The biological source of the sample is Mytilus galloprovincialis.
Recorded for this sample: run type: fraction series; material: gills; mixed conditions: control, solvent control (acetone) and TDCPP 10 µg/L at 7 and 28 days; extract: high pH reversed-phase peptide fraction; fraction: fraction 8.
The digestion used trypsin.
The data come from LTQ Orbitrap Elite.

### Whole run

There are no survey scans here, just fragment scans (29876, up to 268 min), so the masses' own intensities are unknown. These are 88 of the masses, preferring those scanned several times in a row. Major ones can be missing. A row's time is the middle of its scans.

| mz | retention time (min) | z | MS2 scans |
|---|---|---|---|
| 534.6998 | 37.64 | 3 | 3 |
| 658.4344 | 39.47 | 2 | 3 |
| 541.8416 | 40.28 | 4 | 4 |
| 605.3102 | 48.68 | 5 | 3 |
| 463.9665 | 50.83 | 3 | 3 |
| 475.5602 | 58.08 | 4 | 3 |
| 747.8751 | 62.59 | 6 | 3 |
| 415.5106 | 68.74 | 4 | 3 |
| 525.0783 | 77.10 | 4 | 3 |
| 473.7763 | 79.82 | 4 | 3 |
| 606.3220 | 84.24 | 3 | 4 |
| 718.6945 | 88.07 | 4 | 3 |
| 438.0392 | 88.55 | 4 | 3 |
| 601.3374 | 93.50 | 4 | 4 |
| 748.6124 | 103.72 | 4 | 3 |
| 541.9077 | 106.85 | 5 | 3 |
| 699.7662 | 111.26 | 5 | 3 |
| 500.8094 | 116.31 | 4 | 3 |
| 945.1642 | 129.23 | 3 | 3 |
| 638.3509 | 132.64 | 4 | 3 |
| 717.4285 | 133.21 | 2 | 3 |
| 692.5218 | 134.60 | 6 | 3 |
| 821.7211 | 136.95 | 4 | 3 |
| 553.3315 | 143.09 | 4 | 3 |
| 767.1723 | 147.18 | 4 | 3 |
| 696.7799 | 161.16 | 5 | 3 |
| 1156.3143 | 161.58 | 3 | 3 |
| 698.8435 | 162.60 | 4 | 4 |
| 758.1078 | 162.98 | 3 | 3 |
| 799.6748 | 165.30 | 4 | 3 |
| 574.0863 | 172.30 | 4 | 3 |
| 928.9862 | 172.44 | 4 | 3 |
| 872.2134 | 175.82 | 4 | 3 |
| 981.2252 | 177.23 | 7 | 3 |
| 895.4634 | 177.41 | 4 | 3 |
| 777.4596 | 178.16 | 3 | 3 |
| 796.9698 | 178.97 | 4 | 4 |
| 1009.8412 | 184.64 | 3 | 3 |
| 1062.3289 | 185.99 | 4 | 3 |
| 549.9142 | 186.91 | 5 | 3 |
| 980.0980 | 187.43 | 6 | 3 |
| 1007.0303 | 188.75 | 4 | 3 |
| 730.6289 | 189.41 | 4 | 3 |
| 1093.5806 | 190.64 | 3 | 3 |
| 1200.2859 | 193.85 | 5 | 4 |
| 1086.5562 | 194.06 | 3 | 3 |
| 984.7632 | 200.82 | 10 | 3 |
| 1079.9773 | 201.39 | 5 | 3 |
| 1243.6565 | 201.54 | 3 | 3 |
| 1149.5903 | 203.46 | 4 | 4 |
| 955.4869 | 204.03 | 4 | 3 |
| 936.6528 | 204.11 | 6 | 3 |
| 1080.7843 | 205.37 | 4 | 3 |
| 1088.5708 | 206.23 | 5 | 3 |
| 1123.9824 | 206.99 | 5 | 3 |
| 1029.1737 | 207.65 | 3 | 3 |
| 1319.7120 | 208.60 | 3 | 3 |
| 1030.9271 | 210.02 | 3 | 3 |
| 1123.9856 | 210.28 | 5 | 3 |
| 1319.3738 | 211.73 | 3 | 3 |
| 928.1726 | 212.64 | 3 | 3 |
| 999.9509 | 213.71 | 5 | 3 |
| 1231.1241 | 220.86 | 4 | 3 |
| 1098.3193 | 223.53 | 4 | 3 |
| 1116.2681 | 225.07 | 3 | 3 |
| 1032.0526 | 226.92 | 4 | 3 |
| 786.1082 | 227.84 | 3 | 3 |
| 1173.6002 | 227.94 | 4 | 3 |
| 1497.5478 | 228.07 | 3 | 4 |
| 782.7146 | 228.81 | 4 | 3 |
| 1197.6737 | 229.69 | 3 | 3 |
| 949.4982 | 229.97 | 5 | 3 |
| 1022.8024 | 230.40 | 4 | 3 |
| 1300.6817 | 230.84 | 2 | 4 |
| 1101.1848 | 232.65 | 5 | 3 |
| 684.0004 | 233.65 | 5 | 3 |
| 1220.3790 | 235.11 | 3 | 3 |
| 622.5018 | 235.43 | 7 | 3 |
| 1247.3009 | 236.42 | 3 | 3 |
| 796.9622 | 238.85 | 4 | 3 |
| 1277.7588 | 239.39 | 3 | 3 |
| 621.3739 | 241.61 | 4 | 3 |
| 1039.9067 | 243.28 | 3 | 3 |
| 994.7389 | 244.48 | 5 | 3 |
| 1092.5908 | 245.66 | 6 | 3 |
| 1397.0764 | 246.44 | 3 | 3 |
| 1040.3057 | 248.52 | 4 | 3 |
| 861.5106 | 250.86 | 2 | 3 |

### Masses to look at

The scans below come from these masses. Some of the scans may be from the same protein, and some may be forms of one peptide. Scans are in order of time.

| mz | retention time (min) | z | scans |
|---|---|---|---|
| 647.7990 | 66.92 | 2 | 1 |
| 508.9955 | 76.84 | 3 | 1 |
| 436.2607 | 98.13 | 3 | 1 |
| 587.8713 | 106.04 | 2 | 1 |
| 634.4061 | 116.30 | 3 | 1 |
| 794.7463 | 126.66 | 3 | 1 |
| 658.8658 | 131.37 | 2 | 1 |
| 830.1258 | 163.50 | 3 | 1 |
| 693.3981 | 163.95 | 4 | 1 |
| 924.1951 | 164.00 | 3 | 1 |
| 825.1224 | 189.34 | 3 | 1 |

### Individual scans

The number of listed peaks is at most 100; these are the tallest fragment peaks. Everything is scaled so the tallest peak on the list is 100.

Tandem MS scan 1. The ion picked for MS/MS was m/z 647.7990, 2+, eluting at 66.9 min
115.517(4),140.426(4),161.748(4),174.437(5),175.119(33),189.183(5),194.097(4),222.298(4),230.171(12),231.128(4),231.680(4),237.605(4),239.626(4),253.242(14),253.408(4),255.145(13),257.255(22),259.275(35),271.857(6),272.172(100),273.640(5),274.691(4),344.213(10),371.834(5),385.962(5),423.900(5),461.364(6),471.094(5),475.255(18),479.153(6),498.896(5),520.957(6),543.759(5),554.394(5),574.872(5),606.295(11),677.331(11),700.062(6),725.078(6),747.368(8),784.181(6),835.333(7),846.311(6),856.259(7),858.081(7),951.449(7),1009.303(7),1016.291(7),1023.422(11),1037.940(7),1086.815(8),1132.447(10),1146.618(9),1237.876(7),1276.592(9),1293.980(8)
What each peak is:
  175.12 y1
  272.17 y2
  344.21 b1
  475.26 b2
  606.30 b3
  677.33 b4
  1023.42 b7
  255.15 y2-17
  230.17 tag ion
Suggested sequence: (+229.16)-NMMAAC(+57.02)DPR
Conf.: almost certain
Source protein: Tubulin beta chain (MGAL_10B065237, A0A8B6EYF6)

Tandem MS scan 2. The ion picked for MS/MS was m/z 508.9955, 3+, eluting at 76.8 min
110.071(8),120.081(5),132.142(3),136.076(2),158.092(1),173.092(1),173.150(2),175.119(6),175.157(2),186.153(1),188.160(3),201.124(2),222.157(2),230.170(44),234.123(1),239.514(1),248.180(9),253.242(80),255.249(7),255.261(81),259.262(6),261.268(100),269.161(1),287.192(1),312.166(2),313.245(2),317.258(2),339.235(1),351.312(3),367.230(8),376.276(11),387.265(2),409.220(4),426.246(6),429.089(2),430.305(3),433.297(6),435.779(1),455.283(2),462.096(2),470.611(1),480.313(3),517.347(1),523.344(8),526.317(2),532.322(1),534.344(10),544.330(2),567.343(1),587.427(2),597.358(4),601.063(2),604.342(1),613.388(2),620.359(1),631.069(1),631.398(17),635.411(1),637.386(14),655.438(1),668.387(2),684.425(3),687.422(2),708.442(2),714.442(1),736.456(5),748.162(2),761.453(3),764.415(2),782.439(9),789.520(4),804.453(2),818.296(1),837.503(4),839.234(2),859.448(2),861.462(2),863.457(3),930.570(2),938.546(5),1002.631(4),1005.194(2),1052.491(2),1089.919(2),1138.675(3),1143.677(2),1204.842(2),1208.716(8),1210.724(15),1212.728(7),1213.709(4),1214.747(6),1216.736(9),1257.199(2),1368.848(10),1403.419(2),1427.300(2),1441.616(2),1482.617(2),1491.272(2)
What each peak is:
  376.28 y1
  523.34 y2
  637.39 y3
  736.46 y4
  837.50 y5
  938.55 y6
  587.43 b1
  789.52 b3
  1002.63 b5
  620.36 y3-17
  120.08 imm F
  230.17 tag ion
Suggested sequence: (+229.16)-K(+229.16)TTVNFK(+229.16)
Conf.: highly likely
Source protein: Programmed cell death protein 5 (MGAL_10B083068, A0A8B6E3F1)

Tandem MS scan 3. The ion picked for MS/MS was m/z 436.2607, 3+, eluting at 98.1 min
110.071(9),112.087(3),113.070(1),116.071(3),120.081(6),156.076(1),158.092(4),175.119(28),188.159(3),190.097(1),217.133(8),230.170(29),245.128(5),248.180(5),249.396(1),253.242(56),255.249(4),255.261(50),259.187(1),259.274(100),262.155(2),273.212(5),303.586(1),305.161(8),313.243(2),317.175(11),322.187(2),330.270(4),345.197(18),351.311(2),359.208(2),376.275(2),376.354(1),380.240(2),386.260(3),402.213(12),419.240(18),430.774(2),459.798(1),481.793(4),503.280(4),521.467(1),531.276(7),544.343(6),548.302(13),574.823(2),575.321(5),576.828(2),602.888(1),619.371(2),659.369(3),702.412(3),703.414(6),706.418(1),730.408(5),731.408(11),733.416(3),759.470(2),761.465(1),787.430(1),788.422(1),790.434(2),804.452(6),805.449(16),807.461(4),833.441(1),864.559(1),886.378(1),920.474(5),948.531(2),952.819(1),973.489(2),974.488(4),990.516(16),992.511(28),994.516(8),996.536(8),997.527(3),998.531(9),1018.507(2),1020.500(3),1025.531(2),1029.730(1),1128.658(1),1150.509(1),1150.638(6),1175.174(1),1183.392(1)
What each peak is: none made
Suggested sequence: no reliable match

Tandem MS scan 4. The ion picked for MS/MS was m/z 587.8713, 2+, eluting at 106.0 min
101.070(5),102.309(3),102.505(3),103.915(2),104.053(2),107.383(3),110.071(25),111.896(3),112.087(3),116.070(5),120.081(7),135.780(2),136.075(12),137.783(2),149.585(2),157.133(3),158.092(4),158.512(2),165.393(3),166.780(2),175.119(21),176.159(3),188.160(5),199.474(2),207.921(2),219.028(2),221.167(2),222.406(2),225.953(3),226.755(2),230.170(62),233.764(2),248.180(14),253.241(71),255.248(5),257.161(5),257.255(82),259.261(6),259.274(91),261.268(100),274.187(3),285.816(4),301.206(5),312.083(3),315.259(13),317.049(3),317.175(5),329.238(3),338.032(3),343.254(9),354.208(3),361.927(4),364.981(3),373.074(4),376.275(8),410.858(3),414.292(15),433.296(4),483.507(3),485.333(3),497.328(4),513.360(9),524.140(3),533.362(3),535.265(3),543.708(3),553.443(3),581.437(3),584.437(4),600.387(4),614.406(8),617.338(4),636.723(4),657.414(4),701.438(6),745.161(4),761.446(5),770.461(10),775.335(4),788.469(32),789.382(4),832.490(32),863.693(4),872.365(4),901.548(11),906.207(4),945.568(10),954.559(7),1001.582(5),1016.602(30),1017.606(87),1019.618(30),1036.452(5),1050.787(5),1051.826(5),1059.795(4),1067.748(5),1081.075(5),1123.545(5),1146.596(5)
What each peak is:
  175.12 y1
  274.19 y2
  761.45 y7
  832.49 y8
  343.25 b1
  414.29 b2
  513.36 b3
  614.41 b4
  701.44 b5
  788.47 b6
  901.55 b7
  158.09 y1-17
  257.16 y2-17
  770.46 b6-18
  315.26 a1
  112.09 imm R-17
  230.17 tag ion
Suggested sequence: (+229.16)-IAVTSSLVR
Conf.: almost certain
Source protein: Ig-like domain-containing protein (MGAL_10B078851, A0A8B6F466)

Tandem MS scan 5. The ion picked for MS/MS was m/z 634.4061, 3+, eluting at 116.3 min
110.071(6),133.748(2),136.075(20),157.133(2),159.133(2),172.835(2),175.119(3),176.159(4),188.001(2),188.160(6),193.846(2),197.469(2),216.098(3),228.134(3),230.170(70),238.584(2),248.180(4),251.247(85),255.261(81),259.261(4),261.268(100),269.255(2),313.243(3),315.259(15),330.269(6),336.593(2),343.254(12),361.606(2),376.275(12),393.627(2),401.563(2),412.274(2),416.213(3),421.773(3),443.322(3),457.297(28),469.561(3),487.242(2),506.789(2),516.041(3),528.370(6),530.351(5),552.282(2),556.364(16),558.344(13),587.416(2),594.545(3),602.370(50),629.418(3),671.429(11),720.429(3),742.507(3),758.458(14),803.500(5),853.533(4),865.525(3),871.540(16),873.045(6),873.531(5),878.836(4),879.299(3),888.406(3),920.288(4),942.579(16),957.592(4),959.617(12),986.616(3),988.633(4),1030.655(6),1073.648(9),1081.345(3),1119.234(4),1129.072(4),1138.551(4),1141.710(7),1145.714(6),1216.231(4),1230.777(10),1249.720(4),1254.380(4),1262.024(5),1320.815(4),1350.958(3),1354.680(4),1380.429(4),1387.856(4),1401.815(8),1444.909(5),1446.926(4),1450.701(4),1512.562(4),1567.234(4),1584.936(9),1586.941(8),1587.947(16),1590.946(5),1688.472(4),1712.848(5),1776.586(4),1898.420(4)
What each peak is:
  376.28 y1
  602.37 y3
  959.62 y4
  1030.66 y5
  1230.78 y7
  1444.91 y9
  343.25 b1
  457.30 b2
  558.34 b3
  671.43 b4
  758.46 b5
  871.54 b6
  942.58 b7
  853.53 b6-18
  315.26 a1
  530.35 a3
  416.21 int NTIS
  629.42 int SLAK(+229.16)
  230.17 tag ion
Suggested sequence: (+229.16)-LNTISLAK(+229.16)PEK(+229.16)
Conf.: almost certain
Source protein: Programmed cell death protein 5 (MGAL_10B083068, A0A8B6E3F1)

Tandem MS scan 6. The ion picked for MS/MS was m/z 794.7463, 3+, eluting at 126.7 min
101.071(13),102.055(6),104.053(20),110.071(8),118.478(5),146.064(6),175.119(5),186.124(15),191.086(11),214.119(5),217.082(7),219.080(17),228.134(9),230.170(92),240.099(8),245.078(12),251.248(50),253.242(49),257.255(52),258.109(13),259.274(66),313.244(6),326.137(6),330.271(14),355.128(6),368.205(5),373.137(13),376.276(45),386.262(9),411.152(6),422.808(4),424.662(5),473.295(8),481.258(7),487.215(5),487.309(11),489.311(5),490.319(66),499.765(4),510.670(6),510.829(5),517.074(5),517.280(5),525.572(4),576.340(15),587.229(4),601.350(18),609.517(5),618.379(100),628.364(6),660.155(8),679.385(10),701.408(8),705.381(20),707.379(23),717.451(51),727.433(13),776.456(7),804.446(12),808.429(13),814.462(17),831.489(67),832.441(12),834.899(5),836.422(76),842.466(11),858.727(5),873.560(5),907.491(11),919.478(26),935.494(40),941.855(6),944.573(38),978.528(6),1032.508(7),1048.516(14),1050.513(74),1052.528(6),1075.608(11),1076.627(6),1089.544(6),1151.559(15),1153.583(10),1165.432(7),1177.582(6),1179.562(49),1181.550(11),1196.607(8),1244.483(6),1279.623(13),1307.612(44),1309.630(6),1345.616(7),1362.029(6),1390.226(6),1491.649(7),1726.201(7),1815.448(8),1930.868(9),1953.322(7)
What each peak is:
  376.28 y1
  490.32 y2
  618.38 y3
  717.45 y4
  831.49 y5
  944.57 y6
  1075.61 y7
  219.08 b2
  707.38 b4
  836.42 b5
  935.49 b6
  1050.51 b7
  1179.56 b8
  1307.61 b9
  473.30 y2-17
  601.35 y3-17
  814.46 y5-17
  1032.51 b7-18
  191.09 a2
  679.39 a4
  808.43 a5
  907.49 a6
  1151.56 a8
  1279.62 a9
  186.12 int NV-28
  214.12 int NV
  217.08 int DE-28
  228.13 int LN
  240.10 int EQ-18
  245.08 int DE
  258.11 int EQ
  355.13 int DEQ-18
  373.14 int DEQ
  487.31 int K(+229.16)E
  576.34 int SMK(+229.16)
  701.41 int K(+229.16)EVD
  705.38 int SMK(+229.16)E
  101.07 imm Q
  102.06 imm E
  104.05 imm M
  230.17 tag ion
Suggested sequence: MSMK(+229.16)EVDEQMLNVQNK(+229.16)
Conf.: almost certain
Source protein: Tubulin beta chain (MGAL_10B065237, A0A8B6EYF6)

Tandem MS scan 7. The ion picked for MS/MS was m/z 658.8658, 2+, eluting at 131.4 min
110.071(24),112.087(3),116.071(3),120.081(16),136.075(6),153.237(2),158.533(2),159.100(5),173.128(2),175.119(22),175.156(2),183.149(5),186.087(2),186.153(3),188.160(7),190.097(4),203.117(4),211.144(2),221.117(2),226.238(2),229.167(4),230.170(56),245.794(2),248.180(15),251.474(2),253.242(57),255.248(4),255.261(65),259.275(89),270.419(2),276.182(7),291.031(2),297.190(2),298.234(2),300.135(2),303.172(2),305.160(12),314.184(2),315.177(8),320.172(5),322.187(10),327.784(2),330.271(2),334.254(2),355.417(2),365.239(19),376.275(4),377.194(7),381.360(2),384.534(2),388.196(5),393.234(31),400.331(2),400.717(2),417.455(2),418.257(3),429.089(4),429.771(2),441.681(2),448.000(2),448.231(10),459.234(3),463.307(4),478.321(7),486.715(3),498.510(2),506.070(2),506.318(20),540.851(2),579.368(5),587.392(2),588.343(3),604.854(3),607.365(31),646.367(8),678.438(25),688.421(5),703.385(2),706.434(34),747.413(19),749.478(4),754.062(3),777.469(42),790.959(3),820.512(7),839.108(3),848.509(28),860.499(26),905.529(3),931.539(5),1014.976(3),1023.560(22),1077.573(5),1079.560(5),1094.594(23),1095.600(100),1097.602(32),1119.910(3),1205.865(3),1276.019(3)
What each peak is:
  175.12 y1
  322.19 y2
  393.23 b1
  506.32 b2
  607.37 b3
  706.43 b4
  777.47 b5
  848.51 b6
  305.16 y2-17
  646.37 y6-64
  747.41 y7-64
  860.50 y8-64
  688.42 b4-18
  365.24 a1
  478.32 a2
  579.37 a3
  678.44 a4
  749.48 a5
  820.51 a6
  112.09 imm R-17
  120.08 imm F
  136.08 imm Y
  230.17 tag ion
Suggested sequence: (+229.16)-YLTVAAM(+15.99)FR
Conf.: almost certain
Source protein: Tubulin beta chain (MGAL_10B065237, A0A8B6EYF6)

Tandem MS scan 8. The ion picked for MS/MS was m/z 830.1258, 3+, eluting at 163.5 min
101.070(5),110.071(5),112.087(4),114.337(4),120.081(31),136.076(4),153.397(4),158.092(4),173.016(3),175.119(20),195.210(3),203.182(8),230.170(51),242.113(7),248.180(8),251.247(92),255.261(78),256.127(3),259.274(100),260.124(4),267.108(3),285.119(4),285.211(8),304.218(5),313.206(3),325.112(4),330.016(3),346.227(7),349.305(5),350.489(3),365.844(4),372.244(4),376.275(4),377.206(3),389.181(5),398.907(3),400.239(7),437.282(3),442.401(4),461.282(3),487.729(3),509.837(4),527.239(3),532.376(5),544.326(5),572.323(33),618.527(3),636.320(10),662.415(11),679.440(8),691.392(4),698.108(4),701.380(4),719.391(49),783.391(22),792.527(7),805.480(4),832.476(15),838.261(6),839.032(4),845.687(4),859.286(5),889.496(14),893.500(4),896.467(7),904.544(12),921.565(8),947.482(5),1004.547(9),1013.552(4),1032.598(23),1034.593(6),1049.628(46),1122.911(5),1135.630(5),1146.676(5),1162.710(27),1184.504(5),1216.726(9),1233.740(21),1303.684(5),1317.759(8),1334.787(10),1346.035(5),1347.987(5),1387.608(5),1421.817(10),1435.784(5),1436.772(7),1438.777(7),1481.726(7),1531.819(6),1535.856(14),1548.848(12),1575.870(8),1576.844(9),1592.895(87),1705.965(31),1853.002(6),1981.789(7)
What each peak is:
  175.12 y1
  532.38 y2
  679.44 y3
  792.53 y4
  921.57 y5
  461.28 y5^2
  1049.63 y6
  1162.71 y7
  1233.74 y8
  1334.79 y9
  1421.82 y10
  1535.86 y11
  1592.90 y12
  1705.97 y13
  1853.00 y14
  377.21 b1
  636.32 b4
  783.39 b5
  896.47 b6
  158.09 y1-17
  662.42 y3-17
  904.54 y5-17
  1032.60 y6-17
  1216.73 y8-17
  1317.76 y9-17
  1575.87 y12-17
  1004.55 y16-17^2
  400.24 b2-64
  572.32 b4-64
  719.39 b5-64
  832.48 b6-64
  889.50 b7-64
  242.11 int SAT-18
  260.12 int SAT
  101.07 imm Q
  112.09 imm R-17
  120.08 imm F
  230.17 tag ion
Suggested sequence: (+229.16)-M(+15.99)SATFIGNSTAIQELFK(+229.16)R
Conf.: about even
Other contenders: (+229.16)-M(+15.99)SATFIGNSTAIQEIFK(+229.16)R, about even
Source protein: Tubulin beta chain (MGAL_10B065237, A0A8B6EYF6)

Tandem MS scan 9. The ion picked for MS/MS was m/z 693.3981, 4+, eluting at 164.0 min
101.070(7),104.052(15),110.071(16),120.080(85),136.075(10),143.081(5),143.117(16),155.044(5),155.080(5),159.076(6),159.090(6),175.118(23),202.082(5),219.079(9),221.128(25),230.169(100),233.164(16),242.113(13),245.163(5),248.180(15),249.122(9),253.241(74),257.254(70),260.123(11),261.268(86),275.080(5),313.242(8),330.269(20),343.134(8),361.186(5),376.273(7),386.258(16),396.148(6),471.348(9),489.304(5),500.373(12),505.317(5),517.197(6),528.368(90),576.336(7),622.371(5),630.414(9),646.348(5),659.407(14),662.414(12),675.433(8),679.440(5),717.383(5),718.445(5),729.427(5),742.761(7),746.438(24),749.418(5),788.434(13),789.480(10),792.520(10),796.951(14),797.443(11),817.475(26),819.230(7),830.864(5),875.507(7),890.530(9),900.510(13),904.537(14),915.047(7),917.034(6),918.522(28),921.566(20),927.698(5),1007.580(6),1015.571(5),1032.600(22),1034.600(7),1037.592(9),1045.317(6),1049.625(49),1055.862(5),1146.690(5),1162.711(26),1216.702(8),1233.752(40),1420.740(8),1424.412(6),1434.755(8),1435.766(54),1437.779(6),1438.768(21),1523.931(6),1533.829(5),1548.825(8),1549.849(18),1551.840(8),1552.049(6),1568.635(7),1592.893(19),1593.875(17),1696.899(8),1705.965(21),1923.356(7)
What each peak is:
  175.12 y1
  679.44 y3
  792.52 y4
  921.57 y5
  1049.63 y6
  1162.71 y7
  1233.75 y8
  1592.89 y12
  796.95 y12^2
  1705.97 y13
  528.37 b3
  659.41 b4
  746.44 b5
  817.48 b6
  918.52 b7
  662.41 y3-17
  904.54 y5-17
  1032.60 y6-17
  788.43 y12-17^2
  900.51 b7-18
  143.12 a2
  500.37 a3
  718.45 a5
  789.48 a6
  890.53 a7
  242.11 int SAT-18
  260.12 int SAT
  576.34 int K(+229.16)MS
  101.07 imm Q
  104.05 imm M
  120.08 imm F
  230.17 tag ion
Suggested sequence: GLK(+229.16)MSATFIGNSTAIQEIFK(+229.16)R
Conf.: about even
Other contenders: GLK(+229.16)MSATFIGNSTAIQELFK(+229.16)R, about even
Source protein: Tubulin beta chain (MGAL_10B065237, A0A8B6EYF6)

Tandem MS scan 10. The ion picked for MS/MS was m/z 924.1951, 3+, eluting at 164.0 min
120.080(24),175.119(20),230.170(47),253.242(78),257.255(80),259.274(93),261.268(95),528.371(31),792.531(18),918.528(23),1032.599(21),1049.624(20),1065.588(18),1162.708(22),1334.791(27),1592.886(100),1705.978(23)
What each peak is:
  175.12 y1
  792.53 y4
  1049.62 y6
  1162.71 y7
  1334.79 y9
  1592.89 y12
  1705.98 y13
  528.37 b3
  918.53 b7
  1065.59 b8
  1032.60 y6-17
  120.08 imm F
  230.17 tag ion
Suggested sequence: GLK(+229.16)MSATFIGNSTAIQEIFK(+229.16)R
Conf.: about even
Other contenders: GLK(+229.16)MSATFIGNSTAIQELFK(+229.16)R, about even
Source protein: Tubulin beta chain (MGAL_10B065237, A0A8B6EYF6)

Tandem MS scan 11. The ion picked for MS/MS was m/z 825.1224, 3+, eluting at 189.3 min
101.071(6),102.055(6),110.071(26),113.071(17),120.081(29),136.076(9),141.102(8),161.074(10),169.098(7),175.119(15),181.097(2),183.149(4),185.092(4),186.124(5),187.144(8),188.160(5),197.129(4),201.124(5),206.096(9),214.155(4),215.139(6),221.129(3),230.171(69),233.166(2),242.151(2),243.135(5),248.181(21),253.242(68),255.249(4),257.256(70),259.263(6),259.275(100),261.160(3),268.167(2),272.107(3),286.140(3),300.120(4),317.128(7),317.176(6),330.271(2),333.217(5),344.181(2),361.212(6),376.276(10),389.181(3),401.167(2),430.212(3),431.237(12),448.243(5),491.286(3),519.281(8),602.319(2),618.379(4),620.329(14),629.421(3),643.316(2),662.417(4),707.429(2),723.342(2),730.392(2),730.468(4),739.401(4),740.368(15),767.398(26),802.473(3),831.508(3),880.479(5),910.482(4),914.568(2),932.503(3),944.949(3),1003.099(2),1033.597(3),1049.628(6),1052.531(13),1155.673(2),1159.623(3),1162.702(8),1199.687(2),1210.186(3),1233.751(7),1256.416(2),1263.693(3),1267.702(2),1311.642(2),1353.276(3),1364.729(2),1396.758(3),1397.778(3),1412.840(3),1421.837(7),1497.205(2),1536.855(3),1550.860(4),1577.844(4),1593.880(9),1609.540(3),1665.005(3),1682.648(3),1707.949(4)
What each peak is:
  175.12 y1
  1049.63 y6
  1233.75 y8
  1421.84 y10
  1536.86 y11
  1593.88 y12
  361.21 b1
  448.24 b2
  519.28 b3
  620.33 b4
  767.40 b5
  880.48 b6
  1052.53 b8
  1311.64 b11
  662.42 y3-17
  602.32 b4-18
  333.22 a1
  491.29 a3
  739.40 a5
  286.14 int IGN(+0.98)
  101.07 imm Q
  102.06 imm E
  120.08 imm F
  230.17 tag ion
Suggested sequence: (+229.16)-MSATFIGN(+0.98)STAIQELFK(+229.16)R
Conf.: about even
Other contenders: (+229.16)-MSATFIGN(+0.98)STAIQEIFK(+229.16)R, about even
Source protein: Tubulin beta chain (MGAL_10B065237, A0A8B6EYF6)

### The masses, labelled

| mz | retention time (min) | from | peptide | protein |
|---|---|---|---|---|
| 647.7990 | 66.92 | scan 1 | (+229.16)-NMMAAC(+57.02)DPR | Tubulin beta chain (A0A8B6EYF6) |
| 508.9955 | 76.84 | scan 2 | (+229.16)-K(+229.16)TTVNFK(+229.16) | Programmed cell death protein 5 (A0A8B6E3F1) |
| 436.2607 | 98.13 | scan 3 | unknown | - |
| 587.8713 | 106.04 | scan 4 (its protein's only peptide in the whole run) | (+229.16)-IAVTSSLVR | Ig-like domain-containing protein (A0A8B6F466) (rests on one peptide) |
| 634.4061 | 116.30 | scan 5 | (+229.16)-LNTISLAK(+229.16)PEK(+229.16) | Programmed cell death protein 5 (A0A8B6E3F1) |
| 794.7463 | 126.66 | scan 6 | MSMK(+229.16)EVDEQMLNVQNK(+229.16) | Tubulin beta chain (A0A8B6EYF6) |
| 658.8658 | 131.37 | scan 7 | (+229.16)-YLTVAAM(+15.99)FR | Tubulin beta chain (A0A8B6EYF6) |
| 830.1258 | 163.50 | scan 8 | (+229.16)-M(+15.99)SATFIGNSTAIQELFK(+229.16)R (I or L uncertain) | Tubulin beta chain (A0A8B6EYF6) |
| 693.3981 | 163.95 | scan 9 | GLK(+229.16)MSATFIGNSTAIQEIFK(+229.16)R (I or L uncertain) | Tubulin beta chain (A0A8B6EYF6) |
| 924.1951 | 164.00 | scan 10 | GLK(+229.16)MSATFIGNSTAIQEIFK(+229.16)R (I or L uncertain) | Tubulin beta chain (A0A8B6EYF6) |
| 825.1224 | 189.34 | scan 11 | (+229.16)-MSATFIGN(+0.98)STAIQELFK(+229.16)R (I or L uncertain) | Tubulin beta chain (A0A8B6EYF6) |

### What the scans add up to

- Scans 1, 6, 7, 8, 9, 10 and 11: 5 peptides of Tubulin beta chain (MGAL_10B065237, A0A8B6EYF6). These scans cover residues 298-306, 310-318, 321-336 and 360-380 of its 447 residues.
- Scans 2 and 5: 2 peptides of Programmed cell death protein 5 (MGAL_10B083068, A0A8B6E3F1). These scans cover residues 59-69 and 109-115 of its 126 residues.